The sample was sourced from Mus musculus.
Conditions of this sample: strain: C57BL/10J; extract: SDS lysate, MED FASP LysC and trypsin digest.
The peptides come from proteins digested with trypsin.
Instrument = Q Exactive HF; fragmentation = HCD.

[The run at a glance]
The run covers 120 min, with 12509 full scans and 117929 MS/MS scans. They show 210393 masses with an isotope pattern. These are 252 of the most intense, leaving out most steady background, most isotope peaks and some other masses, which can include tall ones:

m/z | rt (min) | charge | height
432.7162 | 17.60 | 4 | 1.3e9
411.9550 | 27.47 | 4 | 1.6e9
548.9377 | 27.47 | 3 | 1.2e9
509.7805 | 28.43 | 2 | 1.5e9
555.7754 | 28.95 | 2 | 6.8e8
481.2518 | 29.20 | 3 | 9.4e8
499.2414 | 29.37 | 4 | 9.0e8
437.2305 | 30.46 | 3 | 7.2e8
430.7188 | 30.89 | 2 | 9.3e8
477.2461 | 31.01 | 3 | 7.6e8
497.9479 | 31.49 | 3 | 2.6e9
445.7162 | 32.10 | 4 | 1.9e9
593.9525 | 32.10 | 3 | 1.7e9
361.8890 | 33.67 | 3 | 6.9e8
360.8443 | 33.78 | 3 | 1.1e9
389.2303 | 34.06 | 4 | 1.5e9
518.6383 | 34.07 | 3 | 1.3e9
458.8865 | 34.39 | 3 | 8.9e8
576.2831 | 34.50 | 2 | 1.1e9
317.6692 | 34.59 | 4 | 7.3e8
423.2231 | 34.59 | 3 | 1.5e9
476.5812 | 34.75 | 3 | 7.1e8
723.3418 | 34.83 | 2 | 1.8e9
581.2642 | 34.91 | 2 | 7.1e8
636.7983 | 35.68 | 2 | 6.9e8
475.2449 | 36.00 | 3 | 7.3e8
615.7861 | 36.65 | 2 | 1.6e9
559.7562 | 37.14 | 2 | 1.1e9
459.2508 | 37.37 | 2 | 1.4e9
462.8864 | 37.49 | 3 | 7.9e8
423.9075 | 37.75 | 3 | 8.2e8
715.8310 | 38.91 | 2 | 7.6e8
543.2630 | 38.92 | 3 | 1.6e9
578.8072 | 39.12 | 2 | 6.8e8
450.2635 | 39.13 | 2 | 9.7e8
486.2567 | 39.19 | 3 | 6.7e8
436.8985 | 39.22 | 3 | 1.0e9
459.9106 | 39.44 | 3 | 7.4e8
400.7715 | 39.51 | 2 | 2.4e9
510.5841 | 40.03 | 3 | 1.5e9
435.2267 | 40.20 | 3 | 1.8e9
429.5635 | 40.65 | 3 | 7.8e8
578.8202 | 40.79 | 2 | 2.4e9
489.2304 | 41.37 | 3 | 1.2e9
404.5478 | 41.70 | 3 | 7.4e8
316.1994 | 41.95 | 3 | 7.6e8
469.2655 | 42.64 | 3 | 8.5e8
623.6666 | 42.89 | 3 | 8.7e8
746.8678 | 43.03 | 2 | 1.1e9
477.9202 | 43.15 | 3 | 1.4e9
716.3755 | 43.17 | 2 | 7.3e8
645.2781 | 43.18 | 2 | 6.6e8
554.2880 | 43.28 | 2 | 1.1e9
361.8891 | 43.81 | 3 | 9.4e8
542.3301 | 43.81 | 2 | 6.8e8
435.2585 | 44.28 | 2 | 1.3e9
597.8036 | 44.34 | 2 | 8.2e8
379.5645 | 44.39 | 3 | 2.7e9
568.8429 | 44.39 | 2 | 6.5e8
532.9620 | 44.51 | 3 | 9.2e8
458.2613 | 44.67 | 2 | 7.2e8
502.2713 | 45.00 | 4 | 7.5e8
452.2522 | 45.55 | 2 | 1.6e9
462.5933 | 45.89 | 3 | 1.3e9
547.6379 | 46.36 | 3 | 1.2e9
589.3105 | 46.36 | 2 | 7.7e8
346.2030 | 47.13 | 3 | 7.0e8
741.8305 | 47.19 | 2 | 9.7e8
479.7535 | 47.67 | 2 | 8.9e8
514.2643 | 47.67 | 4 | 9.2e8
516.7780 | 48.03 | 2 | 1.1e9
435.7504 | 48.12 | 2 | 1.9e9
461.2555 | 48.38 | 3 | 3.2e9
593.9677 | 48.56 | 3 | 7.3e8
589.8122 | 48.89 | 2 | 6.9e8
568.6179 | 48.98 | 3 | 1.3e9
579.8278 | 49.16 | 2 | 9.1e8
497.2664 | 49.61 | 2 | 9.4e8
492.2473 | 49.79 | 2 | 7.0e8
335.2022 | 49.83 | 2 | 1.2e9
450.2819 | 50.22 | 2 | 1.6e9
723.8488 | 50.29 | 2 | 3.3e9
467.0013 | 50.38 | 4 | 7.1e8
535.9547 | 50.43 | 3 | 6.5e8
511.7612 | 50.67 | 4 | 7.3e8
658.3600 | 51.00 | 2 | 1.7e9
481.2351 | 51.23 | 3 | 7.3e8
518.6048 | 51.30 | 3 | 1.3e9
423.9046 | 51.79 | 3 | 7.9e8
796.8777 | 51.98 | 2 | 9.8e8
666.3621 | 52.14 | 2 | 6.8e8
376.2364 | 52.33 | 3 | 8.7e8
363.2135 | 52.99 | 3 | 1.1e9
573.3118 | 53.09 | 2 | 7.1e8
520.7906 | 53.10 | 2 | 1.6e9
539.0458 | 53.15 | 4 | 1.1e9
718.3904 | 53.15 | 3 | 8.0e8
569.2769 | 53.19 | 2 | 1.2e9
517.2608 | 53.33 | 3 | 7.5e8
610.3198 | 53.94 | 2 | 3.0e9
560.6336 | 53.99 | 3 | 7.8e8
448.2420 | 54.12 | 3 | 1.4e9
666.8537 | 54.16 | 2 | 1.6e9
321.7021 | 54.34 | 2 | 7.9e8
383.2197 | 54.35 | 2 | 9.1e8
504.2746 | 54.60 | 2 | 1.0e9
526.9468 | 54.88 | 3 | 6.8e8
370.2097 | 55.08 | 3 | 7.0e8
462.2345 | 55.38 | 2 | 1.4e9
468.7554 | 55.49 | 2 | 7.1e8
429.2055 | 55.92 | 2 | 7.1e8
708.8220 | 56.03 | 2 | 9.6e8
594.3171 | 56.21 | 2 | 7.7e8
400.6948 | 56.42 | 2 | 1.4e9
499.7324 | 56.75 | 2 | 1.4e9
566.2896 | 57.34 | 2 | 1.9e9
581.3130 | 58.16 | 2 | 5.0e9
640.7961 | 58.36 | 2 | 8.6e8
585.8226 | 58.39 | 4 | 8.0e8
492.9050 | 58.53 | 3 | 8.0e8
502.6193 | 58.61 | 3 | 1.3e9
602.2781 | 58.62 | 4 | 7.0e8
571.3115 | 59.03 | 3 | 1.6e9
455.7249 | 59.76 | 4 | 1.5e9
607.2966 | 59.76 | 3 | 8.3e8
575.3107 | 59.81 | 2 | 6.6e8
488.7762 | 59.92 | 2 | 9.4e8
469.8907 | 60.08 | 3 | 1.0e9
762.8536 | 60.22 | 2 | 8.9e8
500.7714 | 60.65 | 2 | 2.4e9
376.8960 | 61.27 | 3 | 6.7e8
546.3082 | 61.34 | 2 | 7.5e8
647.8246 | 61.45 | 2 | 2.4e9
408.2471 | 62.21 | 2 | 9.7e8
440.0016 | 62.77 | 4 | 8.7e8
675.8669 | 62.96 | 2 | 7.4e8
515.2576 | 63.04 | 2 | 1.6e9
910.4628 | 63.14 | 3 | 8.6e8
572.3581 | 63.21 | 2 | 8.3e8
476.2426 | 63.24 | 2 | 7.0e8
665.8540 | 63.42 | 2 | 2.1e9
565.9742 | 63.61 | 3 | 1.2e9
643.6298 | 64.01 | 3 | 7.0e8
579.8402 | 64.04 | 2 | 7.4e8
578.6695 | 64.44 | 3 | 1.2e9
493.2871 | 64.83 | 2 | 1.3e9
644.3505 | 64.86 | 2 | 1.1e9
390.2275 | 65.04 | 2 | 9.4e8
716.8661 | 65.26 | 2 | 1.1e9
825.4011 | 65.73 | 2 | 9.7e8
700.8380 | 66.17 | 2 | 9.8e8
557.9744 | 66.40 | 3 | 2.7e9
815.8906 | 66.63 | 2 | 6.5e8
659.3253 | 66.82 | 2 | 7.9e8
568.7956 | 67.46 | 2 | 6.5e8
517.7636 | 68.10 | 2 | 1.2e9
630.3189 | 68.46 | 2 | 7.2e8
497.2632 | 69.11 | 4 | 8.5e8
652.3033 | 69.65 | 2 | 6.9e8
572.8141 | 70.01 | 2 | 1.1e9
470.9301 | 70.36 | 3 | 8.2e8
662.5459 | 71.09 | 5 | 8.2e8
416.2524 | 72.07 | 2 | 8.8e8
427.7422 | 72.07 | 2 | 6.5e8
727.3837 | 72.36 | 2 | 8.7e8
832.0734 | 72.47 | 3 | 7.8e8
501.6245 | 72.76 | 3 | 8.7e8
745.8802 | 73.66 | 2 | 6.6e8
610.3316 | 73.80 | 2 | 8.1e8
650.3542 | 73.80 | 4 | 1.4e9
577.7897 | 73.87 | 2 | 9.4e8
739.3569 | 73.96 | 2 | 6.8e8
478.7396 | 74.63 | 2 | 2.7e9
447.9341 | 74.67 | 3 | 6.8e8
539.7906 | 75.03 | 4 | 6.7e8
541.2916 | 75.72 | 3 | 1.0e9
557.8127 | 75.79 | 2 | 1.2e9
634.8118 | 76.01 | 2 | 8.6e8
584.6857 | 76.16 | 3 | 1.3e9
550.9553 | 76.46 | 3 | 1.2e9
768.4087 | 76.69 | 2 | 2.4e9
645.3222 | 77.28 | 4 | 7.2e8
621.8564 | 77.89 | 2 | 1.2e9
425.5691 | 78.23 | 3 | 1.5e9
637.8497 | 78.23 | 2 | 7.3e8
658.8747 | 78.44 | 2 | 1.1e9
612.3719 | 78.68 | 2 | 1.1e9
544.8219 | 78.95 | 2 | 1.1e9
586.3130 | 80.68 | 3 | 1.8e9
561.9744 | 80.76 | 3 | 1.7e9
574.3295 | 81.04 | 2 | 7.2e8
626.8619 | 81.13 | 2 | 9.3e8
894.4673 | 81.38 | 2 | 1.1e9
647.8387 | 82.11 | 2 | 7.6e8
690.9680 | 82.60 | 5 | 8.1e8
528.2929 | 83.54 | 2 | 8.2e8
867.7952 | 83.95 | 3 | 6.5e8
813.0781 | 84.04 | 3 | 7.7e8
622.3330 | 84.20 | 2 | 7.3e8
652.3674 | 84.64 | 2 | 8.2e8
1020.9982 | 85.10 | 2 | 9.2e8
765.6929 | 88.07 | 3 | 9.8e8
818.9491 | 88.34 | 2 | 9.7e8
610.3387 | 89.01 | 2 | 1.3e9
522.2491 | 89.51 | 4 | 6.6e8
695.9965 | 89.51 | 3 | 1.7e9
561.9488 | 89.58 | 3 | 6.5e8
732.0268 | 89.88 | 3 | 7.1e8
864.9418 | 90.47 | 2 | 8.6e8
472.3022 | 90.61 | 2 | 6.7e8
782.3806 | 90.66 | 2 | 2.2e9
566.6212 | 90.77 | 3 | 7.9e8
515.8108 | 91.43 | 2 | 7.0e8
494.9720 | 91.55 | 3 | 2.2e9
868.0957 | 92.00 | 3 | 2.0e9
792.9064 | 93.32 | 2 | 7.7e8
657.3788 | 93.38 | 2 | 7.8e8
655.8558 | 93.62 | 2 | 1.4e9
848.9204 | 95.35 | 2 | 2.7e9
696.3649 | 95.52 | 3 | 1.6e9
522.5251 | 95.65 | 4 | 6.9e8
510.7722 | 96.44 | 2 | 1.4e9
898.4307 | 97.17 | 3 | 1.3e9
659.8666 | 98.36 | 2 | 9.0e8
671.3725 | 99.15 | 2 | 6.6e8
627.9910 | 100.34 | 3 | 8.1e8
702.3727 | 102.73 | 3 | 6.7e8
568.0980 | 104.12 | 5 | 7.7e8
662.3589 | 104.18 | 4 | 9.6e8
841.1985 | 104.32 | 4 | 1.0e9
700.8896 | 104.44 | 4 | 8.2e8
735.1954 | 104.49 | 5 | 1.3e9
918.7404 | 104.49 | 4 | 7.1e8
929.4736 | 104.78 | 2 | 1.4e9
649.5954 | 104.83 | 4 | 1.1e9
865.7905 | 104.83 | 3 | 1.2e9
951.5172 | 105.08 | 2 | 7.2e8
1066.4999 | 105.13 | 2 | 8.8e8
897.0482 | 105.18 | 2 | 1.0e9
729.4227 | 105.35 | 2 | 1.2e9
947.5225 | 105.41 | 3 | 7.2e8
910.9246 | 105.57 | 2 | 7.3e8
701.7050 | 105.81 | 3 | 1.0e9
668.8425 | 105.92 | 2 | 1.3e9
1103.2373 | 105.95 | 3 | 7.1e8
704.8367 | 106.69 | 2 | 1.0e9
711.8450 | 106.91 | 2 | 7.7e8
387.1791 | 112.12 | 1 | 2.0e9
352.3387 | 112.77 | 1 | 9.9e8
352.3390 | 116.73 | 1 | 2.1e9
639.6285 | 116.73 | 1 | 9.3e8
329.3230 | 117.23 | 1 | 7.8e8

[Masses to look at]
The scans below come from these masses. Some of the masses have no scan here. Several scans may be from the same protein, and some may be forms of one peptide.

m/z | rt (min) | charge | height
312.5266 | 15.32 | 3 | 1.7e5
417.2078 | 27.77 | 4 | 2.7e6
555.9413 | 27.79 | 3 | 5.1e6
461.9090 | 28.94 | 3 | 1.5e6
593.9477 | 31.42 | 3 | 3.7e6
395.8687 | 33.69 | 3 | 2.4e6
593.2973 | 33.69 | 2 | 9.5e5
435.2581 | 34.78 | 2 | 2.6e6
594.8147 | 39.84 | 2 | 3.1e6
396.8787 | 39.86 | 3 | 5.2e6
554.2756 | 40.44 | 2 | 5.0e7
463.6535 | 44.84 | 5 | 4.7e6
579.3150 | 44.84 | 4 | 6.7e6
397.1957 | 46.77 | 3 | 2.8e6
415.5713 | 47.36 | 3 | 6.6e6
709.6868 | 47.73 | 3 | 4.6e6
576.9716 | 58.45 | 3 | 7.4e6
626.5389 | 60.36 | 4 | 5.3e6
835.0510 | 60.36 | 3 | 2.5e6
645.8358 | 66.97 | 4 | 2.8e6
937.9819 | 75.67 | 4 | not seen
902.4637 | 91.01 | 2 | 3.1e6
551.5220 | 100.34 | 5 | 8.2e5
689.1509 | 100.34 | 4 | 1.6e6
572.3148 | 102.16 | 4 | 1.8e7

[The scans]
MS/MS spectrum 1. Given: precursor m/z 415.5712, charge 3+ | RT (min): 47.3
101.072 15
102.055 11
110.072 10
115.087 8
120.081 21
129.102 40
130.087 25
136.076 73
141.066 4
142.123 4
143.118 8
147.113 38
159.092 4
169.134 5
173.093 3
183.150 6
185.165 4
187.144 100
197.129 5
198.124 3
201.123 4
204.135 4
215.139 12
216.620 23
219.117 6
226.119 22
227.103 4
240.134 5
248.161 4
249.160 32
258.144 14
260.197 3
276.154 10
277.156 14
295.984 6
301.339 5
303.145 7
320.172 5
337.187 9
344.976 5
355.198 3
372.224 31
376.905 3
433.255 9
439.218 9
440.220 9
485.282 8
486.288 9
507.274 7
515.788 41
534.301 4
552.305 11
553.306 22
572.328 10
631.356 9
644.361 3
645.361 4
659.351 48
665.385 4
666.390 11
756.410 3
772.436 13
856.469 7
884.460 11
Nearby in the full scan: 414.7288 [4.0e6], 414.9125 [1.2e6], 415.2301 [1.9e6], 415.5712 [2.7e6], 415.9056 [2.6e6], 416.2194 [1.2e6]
Explained peaks: 101.072 imm. Q, 102.055 imm. E, 129.102 y1-H2O, 130.087 y1-NH3, 136.076 imm. Y, 147.113 y1, 187.144 a2, 197.129 b2-H2O, 198.124 int. PQ-CO, 215.139 b2, 226.119 int. PQ, 227.103 int. PE, 249.160 int. LY-CO, 258.144 y2-NH3, 277.156 int. LY, 320.172 int. YR, 355.198 y3-NH3, 372.224 y3, 433.255 int. LYR, 507.274 y8-NH3++, 515.788 y8++, 534.301 b4, 572.328 y9++
Likeliest peptide: TLYRLPEPQK 0.99

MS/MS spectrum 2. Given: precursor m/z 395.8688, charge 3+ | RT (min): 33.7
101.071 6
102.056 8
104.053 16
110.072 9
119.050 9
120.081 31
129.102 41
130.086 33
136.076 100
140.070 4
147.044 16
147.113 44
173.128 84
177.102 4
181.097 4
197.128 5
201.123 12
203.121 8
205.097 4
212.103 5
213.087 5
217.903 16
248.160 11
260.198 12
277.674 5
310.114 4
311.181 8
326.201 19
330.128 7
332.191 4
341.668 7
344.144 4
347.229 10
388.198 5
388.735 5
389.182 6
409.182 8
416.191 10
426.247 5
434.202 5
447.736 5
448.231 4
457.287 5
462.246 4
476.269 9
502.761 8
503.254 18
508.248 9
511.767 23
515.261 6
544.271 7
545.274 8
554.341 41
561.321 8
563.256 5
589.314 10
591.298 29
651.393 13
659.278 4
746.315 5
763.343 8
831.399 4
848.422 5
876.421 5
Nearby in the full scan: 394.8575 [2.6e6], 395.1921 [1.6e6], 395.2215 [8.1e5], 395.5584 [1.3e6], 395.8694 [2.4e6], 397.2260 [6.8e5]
Explained peaks: 101.071 imm. Q, 102.056 imm. E, 120.081 imm. F, 129.102 y1-H2O, 130.086 y1-NH3, 136.076 imm. Y, 147.113 y1, 260.198 y2, 347.229 y3, 447.736 y7++, 448.231 b3, 476.269 y4, 502.761 y8-H2O++, 503.254 y8-NH3++, 511.767 y8++, 563.256 b4
Likeliest peptide: YQRDFESLK 0.99
Further peaks fit a co-eluting peptide: QTGFVPPGRPK, charge 3, m/z 395.22; its peaks: 434.202 b4, 457.287 y4, 554.341 y5, 651.393 y6

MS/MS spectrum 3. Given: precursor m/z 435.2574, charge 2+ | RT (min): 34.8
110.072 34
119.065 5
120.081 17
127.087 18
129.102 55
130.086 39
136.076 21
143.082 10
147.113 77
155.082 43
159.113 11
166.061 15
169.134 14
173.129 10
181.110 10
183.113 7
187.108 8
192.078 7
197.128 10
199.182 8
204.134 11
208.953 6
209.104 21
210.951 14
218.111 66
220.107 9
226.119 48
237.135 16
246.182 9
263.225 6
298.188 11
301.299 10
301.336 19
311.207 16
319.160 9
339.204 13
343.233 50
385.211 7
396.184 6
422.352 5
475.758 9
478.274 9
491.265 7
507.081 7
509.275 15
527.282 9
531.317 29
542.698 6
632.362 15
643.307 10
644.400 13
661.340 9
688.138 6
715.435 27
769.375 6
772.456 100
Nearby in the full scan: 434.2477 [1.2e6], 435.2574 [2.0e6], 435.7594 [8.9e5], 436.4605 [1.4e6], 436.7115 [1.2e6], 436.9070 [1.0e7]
Explained peaks: 127.087 a2, 129.102 y1-H2O, 130.086 y1-NH3, 147.113 y1, 155.082 b2, 169.134 int. PV-CO, 197.128 int. PV, 226.119 b3, 246.182 y2, 311.207 a4, 339.204 b4, 343.233 y3, 385.211 int. STPV, 509.275 b6-H2O, 527.282 b6, 531.317 y5, 644.400 y6, 715.435 y7, 772.456 y8
Likeliest peptide: PGAISTPVK 0.99

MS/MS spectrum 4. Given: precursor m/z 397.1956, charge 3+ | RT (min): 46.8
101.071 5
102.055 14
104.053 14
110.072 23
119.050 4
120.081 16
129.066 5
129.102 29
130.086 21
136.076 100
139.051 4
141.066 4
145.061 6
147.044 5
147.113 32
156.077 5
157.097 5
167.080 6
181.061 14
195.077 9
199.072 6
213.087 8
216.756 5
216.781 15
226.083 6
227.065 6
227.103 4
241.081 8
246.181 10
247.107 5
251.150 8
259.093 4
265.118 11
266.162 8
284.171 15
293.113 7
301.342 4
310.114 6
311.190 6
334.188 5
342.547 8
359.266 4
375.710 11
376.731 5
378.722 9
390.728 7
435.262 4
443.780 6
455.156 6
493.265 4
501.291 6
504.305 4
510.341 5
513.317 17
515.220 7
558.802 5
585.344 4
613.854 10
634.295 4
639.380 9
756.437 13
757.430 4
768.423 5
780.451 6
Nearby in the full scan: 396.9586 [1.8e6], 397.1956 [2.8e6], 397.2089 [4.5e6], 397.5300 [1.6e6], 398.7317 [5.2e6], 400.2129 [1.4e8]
Explained peaks: 102.055 a1, 110.072 imm. H, 129.102 y1-H2O, 130.086 y1-NH3, 136.076 imm. Y, 147.113 y1, 241.081 b2-H2O, 251.150 int. LH, 259.093 b2, 265.118 int. EY-CO, 266.162 y2-H2O, 284.171 y2, 293.113 int. EY, 311.190 y5-H2O++, 375.710 y6-H2O++, 510.341 y4, 639.380 y5, 768.423 y6
Likeliest peptide: EEYEELLHK 0.99

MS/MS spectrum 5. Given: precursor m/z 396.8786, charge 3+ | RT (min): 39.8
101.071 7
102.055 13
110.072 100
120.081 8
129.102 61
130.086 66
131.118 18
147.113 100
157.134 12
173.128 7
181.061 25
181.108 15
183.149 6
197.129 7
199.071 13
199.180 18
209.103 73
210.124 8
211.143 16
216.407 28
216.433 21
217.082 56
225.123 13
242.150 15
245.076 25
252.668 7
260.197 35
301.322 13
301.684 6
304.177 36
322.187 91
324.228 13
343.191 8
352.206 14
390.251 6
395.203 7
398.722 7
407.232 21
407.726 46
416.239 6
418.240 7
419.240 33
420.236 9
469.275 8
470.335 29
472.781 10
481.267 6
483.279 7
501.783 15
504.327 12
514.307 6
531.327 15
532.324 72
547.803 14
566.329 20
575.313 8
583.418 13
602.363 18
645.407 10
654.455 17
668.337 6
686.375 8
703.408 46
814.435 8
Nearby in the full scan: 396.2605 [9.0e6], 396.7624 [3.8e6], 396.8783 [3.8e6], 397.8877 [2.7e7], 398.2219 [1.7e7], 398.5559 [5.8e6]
Explained peaks: 101.071 imm. Q, 102.055 imm. E, 129.102 y1-H2O, 130.086 y1-NH3, 147.113 y1, 217.082 a2, 245.076 b2, 301.684 y5++, 352.206 y6++, 407.232 y7-H2O++, 407.726 y7-NH3++, 416.239 y7++, 418.240 y3, 472.781 y8++, 531.327 y4, 602.363 y5, 686.375 y6-NH3, 703.408 y6, 814.435 y7-NH3
Likeliest peptide: DELQTALRDK 0.99
Further peaks fit a co-eluting peptide: HAIPIIK, charge 2, m/z 396.26; its peaks: 209.103 b2, 260.197 y2, 322.187 b3, 419.240 b4, 470.335 y4, 532.324 b5, 583.418 y5, 645.407 b6, 654.455 y6

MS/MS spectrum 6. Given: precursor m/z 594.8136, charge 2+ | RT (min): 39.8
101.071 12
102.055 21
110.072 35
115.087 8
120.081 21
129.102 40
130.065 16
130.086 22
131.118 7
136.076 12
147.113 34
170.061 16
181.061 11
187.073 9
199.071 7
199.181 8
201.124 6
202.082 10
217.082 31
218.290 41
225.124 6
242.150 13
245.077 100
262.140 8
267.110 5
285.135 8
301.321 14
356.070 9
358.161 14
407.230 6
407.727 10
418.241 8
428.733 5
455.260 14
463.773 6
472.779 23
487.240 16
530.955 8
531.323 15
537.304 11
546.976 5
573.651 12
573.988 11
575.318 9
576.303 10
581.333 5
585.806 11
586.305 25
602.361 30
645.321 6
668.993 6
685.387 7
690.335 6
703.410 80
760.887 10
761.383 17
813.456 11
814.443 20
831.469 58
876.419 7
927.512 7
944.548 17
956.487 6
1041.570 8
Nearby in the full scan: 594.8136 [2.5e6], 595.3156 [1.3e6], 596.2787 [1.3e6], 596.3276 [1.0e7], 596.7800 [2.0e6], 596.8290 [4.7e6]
The same neutral mass as scan 5, at another charge and at about the same time. The peaks in common include scan 5's b2, y1, y3, y4, y5, y6 and y8++.
Explained peaks: 101.071 imm. Q, 102.055 imm. E, 129.102 y1-H2O, 130.086 y1-NH3, 147.113 y1, 217.082 a2, 242.150 int. LQ, 245.077 b2, 262.140 y2, 358.161 b3, 407.230 y7-H2O++, 407.727 y7-NH3++, 418.241 y3, 463.773 y8-H2O++, 472.779 y8++, 531.323 y4, 537.304 y9++, 585.806 parent-H2O++, 586.305 parent-NH3++, 602.361 y5, 703.410 y6, 813.456 y7-H2O, 814.443 y7-NH3, 831.469 y7, 944.548 y8
Likeliest peptide: DELQTALRDK 0.99

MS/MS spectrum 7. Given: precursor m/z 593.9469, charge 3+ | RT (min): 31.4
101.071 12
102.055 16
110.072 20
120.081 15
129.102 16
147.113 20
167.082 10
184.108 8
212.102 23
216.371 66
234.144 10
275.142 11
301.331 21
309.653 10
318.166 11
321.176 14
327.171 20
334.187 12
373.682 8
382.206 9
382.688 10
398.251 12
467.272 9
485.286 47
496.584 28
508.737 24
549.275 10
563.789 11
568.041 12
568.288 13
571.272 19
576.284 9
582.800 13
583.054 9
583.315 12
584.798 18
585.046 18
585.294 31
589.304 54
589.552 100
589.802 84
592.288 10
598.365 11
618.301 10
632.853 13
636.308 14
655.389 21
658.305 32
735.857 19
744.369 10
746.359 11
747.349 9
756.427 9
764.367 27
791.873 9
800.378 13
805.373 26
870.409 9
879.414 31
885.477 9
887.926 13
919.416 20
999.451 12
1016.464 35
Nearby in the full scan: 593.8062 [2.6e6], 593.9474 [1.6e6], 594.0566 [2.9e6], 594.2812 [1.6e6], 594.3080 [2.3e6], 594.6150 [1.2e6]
Explained peaks: 101.071 imm. Q, 110.072 imm. H, 120.081 imm. F, 129.102 y1-H2O, 147.113 y1, 234.144 y2, 275.142 b5++, 309.653 b6-H2O++, 321.176 y3, 334.187 b3, 373.682 b7-H2O++, 382.688 b7++, 508.737 y9++, 549.275 b5, 571.272 y5, 618.301 b6-H2O, 636.308 b6, 658.305 y6, 746.359 b7-H2O, 747.349 b7-NH3, 764.367 b7, 805.373 y7, 919.416 y8, 999.451 y9-NH3, 1016.464 y9
Likeliest peptide: PVHSQSQPNFSSYSSK 0.99

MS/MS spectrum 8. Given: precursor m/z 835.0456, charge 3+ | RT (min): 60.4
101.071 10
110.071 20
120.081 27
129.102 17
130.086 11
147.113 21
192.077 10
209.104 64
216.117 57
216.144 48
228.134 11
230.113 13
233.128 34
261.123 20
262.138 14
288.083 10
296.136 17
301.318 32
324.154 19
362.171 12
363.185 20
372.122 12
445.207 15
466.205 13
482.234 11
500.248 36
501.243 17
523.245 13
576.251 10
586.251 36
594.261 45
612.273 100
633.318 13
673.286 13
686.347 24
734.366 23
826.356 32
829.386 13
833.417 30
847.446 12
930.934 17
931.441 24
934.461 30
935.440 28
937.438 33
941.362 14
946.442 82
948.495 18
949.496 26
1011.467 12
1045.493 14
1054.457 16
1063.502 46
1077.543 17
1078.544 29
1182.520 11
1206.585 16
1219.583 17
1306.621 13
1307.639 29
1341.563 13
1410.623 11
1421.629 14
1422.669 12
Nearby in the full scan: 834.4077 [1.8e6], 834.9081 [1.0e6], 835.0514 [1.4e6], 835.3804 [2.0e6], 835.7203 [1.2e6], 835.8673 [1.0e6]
Explained peaks: 101.071 imm. Q, 110.071 imm. H, 120.081 imm. F, 129.102 y1-H2O, 130.086 y1-NH3, 147.113 y1, 209.104 b2, 230.113 int. TQ, 262.138 y2, 296.136 b3, 324.154 int. PPE, 363.185 y3, 466.205 b5-H2O, 482.234 y4-H2O, 500.248 y4, 523.245 y9-H2O++, 586.251 int. PPEFD, 594.261 b6-H2O, 612.273 b6, 673.286 int. PPEFDS, 686.347 y6, 829.386 parent-NH3+++, 833.417 y7, 934.461 y8, 935.440 b9, 937.438 y17-H2O++, 946.442 y17++, 1045.493 y9-H2O, 1063.502 y9, 1219.583 y11, 1306.621 y12, 1341.563 b13, 1421.629 y13
Likeliest peptide: AHSSTQPPEFDSGVETFSVHTDK 0.90

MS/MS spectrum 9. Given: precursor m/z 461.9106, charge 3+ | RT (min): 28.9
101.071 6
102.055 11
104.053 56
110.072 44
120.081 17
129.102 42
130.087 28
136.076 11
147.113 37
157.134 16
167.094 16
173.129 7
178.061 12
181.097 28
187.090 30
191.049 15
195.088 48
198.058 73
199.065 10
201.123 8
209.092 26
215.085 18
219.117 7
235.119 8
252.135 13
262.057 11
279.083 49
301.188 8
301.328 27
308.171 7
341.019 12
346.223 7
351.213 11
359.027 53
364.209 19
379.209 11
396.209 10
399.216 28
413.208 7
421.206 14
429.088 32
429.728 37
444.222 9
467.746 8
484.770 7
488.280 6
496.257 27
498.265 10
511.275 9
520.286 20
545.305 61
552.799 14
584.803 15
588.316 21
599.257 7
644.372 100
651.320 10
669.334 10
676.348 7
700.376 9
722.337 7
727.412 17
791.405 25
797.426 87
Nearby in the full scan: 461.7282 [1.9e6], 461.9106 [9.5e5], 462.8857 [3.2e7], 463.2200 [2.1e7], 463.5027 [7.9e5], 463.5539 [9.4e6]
Explained peaks: 101.071 imm. Q, 110.072 imm. H, 129.102 y1-H2O, 130.087 y1-NH3, 147.113 y1, 181.097 a2, 209.092 b2, 252.135 a3, 308.171 int. LGH, 379.209 int. ALGH, 399.216 y7++, 467.746 y8++, 496.257 y9++, 498.265 y4-NH3, 552.799 y10++, 588.316 y11++, 651.320 int. PGQRPD, 700.376 y6, 797.426 y7
Likeliest peptide: [Gln->pyro-Glu]-QPALGHPGQRPDK 0.99

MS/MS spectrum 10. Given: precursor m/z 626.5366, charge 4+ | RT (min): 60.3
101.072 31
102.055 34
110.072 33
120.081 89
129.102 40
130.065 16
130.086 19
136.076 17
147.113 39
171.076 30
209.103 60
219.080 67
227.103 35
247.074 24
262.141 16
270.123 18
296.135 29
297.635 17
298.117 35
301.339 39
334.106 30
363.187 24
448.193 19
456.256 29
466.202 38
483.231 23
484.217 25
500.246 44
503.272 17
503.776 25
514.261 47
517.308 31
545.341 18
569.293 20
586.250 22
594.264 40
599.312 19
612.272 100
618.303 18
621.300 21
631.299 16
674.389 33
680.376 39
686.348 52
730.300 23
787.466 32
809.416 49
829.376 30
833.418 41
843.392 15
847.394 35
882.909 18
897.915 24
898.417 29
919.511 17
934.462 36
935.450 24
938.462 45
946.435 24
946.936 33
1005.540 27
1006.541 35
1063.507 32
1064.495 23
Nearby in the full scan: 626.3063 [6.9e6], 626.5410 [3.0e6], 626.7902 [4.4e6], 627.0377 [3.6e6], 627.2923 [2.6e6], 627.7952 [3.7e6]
The same neutral mass as scan 8, at another charge and at about the same time. Recurring here: scan 8's y2, y3, y4, y6, y7, y8, y9 and y17++.
Explained peaks: 101.072 imm. Q, 102.055 imm. E, 110.072 imm. H, 120.081 imm. F, 129.102 y1-H2O, 130.086 y1-NH3, 147.113 y1, 209.103 b2, 227.103 int. PE, 262.141 y2, 296.135 b3, 297.635 b6-H2O++, 363.187 y3, 466.202 b5-H2O, 484.217 b5, 500.246 y4, 586.250 int. PPEFD, 594.264 b6-H2O, 599.312 y5, 612.272 b6, 631.299 y17+++, 686.348 y6, 833.418 y7, 897.915 y16++, 898.417 y16++ iso1, 934.462 y8, 946.435 y17++, 946.936 y17++ iso1, 1063.507 y9, 1064.495 b10-H2O
Likeliest peptide: AHSSTQPPEFDSGVETFSVHTDK 0.99

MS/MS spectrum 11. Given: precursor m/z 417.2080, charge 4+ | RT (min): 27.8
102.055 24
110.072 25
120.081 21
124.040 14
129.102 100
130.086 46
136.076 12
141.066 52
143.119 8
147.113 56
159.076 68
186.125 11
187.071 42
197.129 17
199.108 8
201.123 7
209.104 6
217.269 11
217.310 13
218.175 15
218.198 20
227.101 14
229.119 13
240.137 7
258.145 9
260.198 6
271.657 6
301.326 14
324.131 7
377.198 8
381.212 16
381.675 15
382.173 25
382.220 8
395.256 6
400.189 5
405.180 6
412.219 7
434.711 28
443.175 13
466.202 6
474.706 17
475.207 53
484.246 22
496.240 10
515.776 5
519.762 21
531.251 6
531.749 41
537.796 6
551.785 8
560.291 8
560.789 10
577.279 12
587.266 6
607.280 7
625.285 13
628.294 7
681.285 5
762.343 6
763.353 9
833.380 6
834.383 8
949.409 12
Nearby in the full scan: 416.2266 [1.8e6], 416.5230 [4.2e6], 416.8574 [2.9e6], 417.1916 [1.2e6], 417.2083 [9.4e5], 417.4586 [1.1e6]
Explained peaks: 102.055 imm. E, 120.081 imm. F, 129.102 y1-H2O, 130.086 y1-NH3, 147.113 y1, 186.125 b2, 258.145 y2-H2O, 377.198 y6++, 412.219 b4, 434.711 y7++, 443.175 int. PETD, 484.246 y8++, 496.240 b5-NH3, 519.762 y9++, 577.279 y10++, 628.294 b6
Likeliest peptide: GKPETDAVDRSFSEK 0.99
Further peaks fit a co-eluting peptide: GEIDAHEDSFK, charge 3, m/z 416.52; its peaks: 187.071 b2, 381.212 y3, 625.285 y5, 762.343 y6, 833.380 y7

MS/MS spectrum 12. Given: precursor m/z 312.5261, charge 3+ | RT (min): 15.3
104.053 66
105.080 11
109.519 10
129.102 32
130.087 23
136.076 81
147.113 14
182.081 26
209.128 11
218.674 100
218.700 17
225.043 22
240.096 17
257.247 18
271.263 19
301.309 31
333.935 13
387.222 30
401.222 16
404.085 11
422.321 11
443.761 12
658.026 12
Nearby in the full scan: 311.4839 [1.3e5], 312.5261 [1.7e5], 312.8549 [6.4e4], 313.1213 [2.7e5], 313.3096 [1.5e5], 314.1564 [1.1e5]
Explained peaks: nothing assigned
Likeliest peptide: no confident match

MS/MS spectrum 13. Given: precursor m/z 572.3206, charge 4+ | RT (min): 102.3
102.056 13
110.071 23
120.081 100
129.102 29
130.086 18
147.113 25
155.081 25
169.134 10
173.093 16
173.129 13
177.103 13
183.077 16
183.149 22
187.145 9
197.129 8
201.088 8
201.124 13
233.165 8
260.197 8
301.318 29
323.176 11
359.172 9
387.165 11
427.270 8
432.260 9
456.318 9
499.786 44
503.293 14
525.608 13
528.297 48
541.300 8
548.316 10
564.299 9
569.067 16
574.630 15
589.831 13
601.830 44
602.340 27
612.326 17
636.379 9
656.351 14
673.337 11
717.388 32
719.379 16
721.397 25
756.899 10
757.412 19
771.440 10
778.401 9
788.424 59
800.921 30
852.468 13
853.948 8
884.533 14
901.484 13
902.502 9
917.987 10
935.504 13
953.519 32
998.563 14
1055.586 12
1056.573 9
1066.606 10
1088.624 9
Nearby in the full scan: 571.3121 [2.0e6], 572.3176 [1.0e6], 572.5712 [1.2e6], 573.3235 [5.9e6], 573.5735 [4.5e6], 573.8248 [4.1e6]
Explained peaks: 102.056 a1, 120.081 imm. F, 129.102 y1-H2O, 130.086 y1-NH3, 147.113 y1, 155.081 int. GP, 169.134 int. PV-CO, 173.093 a2, 173.129 int. VT-CO, 183.077 b2-H2O, 197.129 int. PV, 201.088 b2, 201.124 int. VT, 387.165 b4-H2O, 432.260 y3, 499.786 y9++, 503.293 y4, 528.297 y10++, 601.830 y11++, 656.351 b6-H2O, 717.388 y6, 788.424 y7, 852.468 b8-H2O, 953.519 b9-H2O, 998.563 y9, 1055.586 y10, 1066.606 b10-H2O
Likeliest peptide: EAGFLRPVTIFGPIADVAREK 0.90

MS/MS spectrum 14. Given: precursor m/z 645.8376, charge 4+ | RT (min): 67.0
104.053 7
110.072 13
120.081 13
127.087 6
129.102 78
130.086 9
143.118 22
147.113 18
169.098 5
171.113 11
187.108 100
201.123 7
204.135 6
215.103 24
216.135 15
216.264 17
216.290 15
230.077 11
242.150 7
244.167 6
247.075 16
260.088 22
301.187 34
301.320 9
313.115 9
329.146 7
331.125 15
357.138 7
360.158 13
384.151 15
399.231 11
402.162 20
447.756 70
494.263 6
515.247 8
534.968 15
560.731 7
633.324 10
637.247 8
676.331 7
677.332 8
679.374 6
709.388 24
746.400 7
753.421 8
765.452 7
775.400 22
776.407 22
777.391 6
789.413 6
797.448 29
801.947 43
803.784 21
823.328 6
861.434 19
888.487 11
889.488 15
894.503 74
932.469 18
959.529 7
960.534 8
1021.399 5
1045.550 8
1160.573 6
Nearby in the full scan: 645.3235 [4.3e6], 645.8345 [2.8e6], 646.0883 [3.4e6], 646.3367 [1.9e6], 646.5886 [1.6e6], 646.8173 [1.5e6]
Explained peaks: 120.081 imm. F, 129.102 y1-H2O, 130.086 y1-NH3, 143.118 int. VA-CO, 147.113 y1, 171.113 int. VA, 187.108 a2, 201.123 int. SL, 215.103 b2, 216.135 int. SK, 230.077 int. ND, 242.150 int. LAG, 244.167 y2, 301.187 y3, 313.115 int. NDT-H2O, 329.146 b3, 331.125 int. NDT, 399.231 y9++, 402.162 int. NDTA, 447.756 y10++, 494.263 int. PPEVA, 534.968 y17+++, 679.374 y21+++, 753.421 y16++, 789.413 y24+++, 797.448 y9, 801.947 y17++, 894.503 y10, 932.469 b18-NH3++, 1160.573 b24-NH3++
Likeliest peptide: DVNDTASFKPPEVASKPPGASLAGPK 0.90

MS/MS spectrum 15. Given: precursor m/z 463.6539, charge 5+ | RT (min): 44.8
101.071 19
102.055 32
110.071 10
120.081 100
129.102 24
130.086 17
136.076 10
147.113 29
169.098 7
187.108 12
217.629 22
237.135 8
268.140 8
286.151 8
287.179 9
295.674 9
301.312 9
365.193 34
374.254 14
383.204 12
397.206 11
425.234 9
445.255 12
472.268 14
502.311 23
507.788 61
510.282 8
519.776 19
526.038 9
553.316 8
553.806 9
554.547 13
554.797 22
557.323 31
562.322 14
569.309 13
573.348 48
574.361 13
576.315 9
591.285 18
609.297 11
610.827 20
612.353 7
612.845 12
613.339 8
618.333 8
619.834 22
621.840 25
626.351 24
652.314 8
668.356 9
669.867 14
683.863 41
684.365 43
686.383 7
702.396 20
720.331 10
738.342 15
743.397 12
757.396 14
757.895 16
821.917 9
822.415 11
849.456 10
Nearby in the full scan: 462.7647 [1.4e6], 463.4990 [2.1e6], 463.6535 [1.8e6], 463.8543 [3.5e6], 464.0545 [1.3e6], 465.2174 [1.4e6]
Explained peaks: 101.071 imm. Q, 102.055 imm. E, 120.081 imm. F, 129.102 y1-H2O, 130.086 y1-NH3, 147.113 y1, 187.108 a2, 287.179 y5++, 374.254 y3, 425.234 y7++, 502.311 y4, 569.309 b10++, 573.348 y5, 702.396 y6, 849.456 y7
Likeliest peptide: VDVRPATRQNLSQFEAQARK 0.90

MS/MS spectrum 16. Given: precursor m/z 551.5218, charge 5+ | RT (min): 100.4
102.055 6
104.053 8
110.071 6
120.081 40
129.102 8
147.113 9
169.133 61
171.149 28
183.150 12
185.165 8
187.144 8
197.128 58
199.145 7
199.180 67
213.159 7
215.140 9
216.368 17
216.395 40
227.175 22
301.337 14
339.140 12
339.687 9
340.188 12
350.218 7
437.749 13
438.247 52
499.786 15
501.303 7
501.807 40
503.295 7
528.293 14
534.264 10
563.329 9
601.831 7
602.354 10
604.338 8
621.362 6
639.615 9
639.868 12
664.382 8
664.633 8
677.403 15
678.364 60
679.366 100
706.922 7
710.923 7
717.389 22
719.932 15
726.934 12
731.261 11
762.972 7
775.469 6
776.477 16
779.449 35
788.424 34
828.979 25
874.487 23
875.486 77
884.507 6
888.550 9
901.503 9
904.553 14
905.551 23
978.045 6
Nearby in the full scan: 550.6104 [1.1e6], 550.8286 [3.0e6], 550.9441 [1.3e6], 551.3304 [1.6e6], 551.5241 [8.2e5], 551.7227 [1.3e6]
Relative to scan 13, this peptide measures about 467.32 Da heavier. The peaks in common include that scan's y1, y4, y6, y7, y9++, y10++ and y11++.
Explained peaks: 102.055 imm. E, 120.081 imm. F, 129.102 y1-H2O, 147.113 y1, 171.149 a2, 199.145 b2, 499.786 y9++, 503.295 y4, 528.293 y10++, 601.831 y11++, 602.354 y5, 710.923 b13-H2O++, 717.389 y6, 719.932 b13++, 776.477 b14++, 788.424 y7, 901.503 y8
Likeliest peptide: VVLREAGFLRPVTIFGPIADVAREK 0.90

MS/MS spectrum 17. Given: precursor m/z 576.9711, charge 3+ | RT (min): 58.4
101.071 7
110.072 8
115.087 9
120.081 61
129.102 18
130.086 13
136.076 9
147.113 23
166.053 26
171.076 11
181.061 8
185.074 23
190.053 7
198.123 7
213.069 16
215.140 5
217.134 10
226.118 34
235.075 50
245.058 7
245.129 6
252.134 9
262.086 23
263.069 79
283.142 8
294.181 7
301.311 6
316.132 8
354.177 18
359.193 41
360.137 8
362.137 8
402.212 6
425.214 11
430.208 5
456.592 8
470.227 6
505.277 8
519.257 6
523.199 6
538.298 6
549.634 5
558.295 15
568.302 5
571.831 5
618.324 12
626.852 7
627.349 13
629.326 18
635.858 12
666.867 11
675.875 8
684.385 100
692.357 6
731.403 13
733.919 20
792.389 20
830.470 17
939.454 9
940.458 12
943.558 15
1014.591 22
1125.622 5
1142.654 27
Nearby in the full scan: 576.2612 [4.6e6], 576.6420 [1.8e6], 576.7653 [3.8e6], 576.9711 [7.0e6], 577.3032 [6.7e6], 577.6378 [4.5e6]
Explained peaks: 101.071 imm. Q, 129.102 y1-H2O, 130.086 y1-NH3, 147.113 y1, 571.831 y9++, 626.852 y10-H2O++, 627.349 y10-NH3++, 635.858 y10++, 830.470 y6, 943.558 y7, 1014.591 y8, 1125.622 y9-NH3, 1142.654 y9
Likeliest peptide: DLETQQALQRDRQK 0.70 / NM[Oxidation]VPQQALVIREGEK via the M+1 peak 0.20
More than one peptide fits the precursor and some of the fragments.

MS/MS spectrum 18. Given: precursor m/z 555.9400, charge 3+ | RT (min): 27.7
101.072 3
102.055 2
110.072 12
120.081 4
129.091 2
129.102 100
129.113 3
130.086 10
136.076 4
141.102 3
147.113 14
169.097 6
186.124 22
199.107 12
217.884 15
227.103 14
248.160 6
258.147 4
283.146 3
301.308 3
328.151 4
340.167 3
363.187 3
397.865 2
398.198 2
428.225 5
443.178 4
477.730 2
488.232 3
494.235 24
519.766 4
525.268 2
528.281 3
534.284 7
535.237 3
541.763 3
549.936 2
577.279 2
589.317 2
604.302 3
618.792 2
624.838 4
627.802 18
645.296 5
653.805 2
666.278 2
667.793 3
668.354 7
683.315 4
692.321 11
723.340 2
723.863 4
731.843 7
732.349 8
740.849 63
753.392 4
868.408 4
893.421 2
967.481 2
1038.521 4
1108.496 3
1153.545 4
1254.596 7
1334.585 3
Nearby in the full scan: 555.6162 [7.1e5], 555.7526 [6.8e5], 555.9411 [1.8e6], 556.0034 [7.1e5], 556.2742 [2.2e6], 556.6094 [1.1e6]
Same neutral mass as scan 11, at another charge and at about the same time. Recurring here: that scan's b2, y1, y9++ and y10++.
Explained peaks: 102.055 imm. E, 120.081 imm. F, 129.102 y1-H2O, 129.113 imm. R, 130.086 y1-NH3, 147.113 y1, 169.097 b2-NH3, 186.124 b2, 199.107 int. PE-CO, 227.103 int. PE, 258.147 y2-H2O, 328.151 int. PET, 363.187 y3, 443.178 int. PETD, 494.235 y13+++, 519.766 y9++, 549.936 parent-H2O+++, 577.279 y10++, 618.792 y11-H2O++, 627.802 y11++, 683.315 y12-H2O++, 692.321 y12++, 731.843 y13-H2O++, 732.349 y13-H2O++ iso1, 740.849 y13++, 753.392 y6, 868.408 y7, 967.481 y8, 1038.521 y9, 1153.545 y10, 1254.596 y11
Likeliest peptide: GKPETDAVDRSFSEK 0.99

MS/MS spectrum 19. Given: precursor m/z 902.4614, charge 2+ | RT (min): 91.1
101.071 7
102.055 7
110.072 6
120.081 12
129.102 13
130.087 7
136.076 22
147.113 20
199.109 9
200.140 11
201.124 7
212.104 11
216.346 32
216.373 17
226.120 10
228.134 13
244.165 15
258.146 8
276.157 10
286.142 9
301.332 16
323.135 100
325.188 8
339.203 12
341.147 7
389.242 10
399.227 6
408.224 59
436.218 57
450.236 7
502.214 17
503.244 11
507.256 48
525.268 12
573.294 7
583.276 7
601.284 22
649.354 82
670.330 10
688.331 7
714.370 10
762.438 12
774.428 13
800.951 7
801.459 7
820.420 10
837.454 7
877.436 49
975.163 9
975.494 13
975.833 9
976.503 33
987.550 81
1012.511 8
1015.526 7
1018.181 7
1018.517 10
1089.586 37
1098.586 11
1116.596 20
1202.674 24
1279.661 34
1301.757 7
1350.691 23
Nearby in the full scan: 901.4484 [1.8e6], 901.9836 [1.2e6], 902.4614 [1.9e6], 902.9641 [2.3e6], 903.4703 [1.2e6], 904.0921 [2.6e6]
Explained peaks: 101.071 imm. Q, 102.055 a1, 129.102 y1-H2O, 130.087 y1-NH3, 136.076 imm. Y, 147.113 y1, 199.109 a2, 200.140 int. NL-CO, 212.104 int. PN, 226.120 int. PQ, 228.134 int. NL, 258.146 y2-H2O, 276.157 y2, 323.135 b3-H2O, 325.188 int. PNL, 339.203 int. PQL, 341.147 b3, 389.242 y3, 436.218 b4-H2O, 507.256 b5-H2O, 525.268 b5, 649.354 y5, 670.330 b6-H2O, 688.331 b6, 762.438 y6, 987.550 y8, 1098.586 y9-H2O, 1116.596 y9, 1279.661 y10, 1350.691 y11
Likeliest peptide: EPNLAYEPQLPYIEK 0.99
Further peaks fit a co-eluting peptide: SDIGEVILVGGMTRMPK, charge 2, m/z 901.98; its peaks: 244.165 y2, 502.214 b5, 601.284 b6, 714.370 b7, 820.420 y7, 877.436 y8, 976.503 y9, 1089.586 y10, 1202.674 y11

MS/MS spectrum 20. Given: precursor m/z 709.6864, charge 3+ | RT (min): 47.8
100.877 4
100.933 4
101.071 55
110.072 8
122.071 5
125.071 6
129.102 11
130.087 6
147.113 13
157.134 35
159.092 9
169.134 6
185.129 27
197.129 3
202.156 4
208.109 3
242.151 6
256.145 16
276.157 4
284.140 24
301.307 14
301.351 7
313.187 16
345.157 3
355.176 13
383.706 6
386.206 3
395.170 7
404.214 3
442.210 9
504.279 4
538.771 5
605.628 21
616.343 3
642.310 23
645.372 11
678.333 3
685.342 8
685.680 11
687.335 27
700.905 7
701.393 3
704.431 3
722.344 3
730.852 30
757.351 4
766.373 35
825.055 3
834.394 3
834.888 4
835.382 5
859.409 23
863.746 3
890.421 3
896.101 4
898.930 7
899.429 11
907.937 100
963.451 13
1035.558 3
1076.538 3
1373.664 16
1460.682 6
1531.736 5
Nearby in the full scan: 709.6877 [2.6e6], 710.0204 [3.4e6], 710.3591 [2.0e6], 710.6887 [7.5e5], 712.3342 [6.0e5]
Explained peaks: 101.071 imm. Q, 129.102 y1-H2O, 130.087 y1-NH3, 147.113 y1, 157.134 a2, 159.092 imm. W, 185.129 b2, 242.151 int. LQ, 256.145 int. PW-CO, 276.157 y2, 284.140 int. PW, 313.187 b3, 345.157 int. WAS, 355.176 int. PWA, 386.206 y3-H2O, 404.214 y3, 442.210 int. PWAS, 538.771 y9++, 605.628 y16+++, 678.333 y12-H2O++, 687.335 y12++, 722.344 y13-NH3++, 730.852 y13++, 766.373 y14++, 859.409 y15++, 898.930 y16-H2O++, 899.429 y16-NH3++, 907.937 y16++, 963.451 y17-NH3++, 1076.538 y9, 1373.664 y12, 1531.736 y14
Likeliest peptide: ALQPWASPAESRTQAEQEK 0.99

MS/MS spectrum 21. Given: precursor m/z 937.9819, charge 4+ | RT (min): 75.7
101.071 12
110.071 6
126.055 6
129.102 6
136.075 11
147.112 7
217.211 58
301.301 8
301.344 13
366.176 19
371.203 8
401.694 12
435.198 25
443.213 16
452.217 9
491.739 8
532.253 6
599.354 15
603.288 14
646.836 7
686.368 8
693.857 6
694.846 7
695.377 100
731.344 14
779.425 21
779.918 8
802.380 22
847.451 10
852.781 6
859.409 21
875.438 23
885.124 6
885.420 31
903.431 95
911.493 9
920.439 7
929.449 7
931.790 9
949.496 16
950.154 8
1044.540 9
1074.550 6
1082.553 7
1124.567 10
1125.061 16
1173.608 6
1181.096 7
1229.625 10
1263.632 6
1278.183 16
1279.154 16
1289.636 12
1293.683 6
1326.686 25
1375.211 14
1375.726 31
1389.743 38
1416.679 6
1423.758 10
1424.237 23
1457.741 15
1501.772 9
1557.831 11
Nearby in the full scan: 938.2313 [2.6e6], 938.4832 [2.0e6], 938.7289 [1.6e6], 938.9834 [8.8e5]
Explained peaks: 101.071 imm. Q, 110.071 imm. H, 129.102 y1-H2O, 136.075 imm. Y, 147.112 y1, 366.176 b6++, 371.203 y3, 401.694 b7++, 435.198 b3, 443.213 b8-H2O++, 452.217 b8++, 491.739 b9-H2O++, 532.253 b4, 599.354 int. PPPPPL, 603.288 b5, 686.368 y13-H2O++, 694.846 b13++, 695.377 y13++, 731.344 b6, 779.425 y15++, 802.380 b7, 875.438 a8, 885.420 b8-H2O, 903.431 b8, 949.496 y27+++, 1082.553 y10, 1124.567 y21++, 1125.061 y21++ iso1, 1181.096 y22++, 1229.625 y23++, 1326.686 y25++, 1375.211 y26++, 1389.743 y13, 1423.758 y27++, 1501.772 b14, 1557.831 y15
Likeliest peptide: RYDPAQATPPPPPLPSQYSQPAPPLSSSSLHIHSK 0.99

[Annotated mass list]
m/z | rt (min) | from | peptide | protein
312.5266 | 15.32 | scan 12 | unknown | -
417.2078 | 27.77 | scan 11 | GKPETDAVDRSFSEK | Tjp1
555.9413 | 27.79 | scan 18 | GKPETDAVDRSFSEK | Tjp1
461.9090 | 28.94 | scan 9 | [Gln->pyro-Glu]-QPALGHPGQRPDK | Tjp1
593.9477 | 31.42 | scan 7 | PVHSQSQPNFSSYSSK | Tjp1
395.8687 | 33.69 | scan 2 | YQRDFESLK | Mprip
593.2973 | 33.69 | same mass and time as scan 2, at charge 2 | YQRDFESLK | Mprip
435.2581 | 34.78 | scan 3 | PGAISTPVK | Tjp1
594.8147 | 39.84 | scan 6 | DELQTALRDK | Mprip
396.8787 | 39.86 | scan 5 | DELQTALRDK | Mprip
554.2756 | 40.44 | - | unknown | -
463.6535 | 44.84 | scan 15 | VDVRPATRQNLSQFEAQARK | Cpsf7
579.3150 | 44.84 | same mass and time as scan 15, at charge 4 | VDVRPATRQNLSQFEAQARK | Cpsf7
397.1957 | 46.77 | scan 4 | EEYEELLHK | Mprip
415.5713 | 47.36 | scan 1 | TLYRLPEPQK | Tjp1
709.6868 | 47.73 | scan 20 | ALQPWASPAESRTQAEQEK | Mprip
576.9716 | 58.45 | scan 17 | DLETQQALQRDRQK (uncertain) | Mprip, if the peptide is right
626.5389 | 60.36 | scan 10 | AHSSTQPPEFDSGVETFSVHTDK | Tjp1
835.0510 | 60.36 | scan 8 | AHSSTQPPEFDSGVETFSVHTDK | Tjp1
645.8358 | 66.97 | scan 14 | DVNDTASFKPPEVASKPPGASLAGPK | Tjp1
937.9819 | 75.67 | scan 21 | RYDPAQATPPPPPLPSQYSQPAPPLSSSSLHIHSK | Tjp1
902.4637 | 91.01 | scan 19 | EPNLAYEPQLPYIEK | Tjp1
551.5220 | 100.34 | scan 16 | VVLREAGFLRPVTIFGPIADVAREK | Tjp1
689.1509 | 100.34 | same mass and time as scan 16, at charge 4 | VVLREAGFLRPVTIFGPIADVAREK | Tjp1
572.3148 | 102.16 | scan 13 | EAGFLRPVTIFGPIADVAREK | Tjp1

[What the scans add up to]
- Scans 1, 3, 7, 8, 9, 10, 11, 13, 14, 16, 18, 19 and 21: 11 peptides of Tight junction protein 1 (Tjp1, P39447). These scans cover residues 349-357, 636-660, 1021-1048, 1283-1308, 1321-1330, 1385-1450 and 1574-1596 of its 1745 residues.
- Scans 2, 4, 5, 6 and 20: 4 peptides of Myosin phosphatase Rho-interacting protein (Mprip, Q5SWZ5). These scans cover residues 1358-1376, 1732-1740, 1944-1952 and 2156-2165 of its 2269 residues. Scan 17 may belong here too.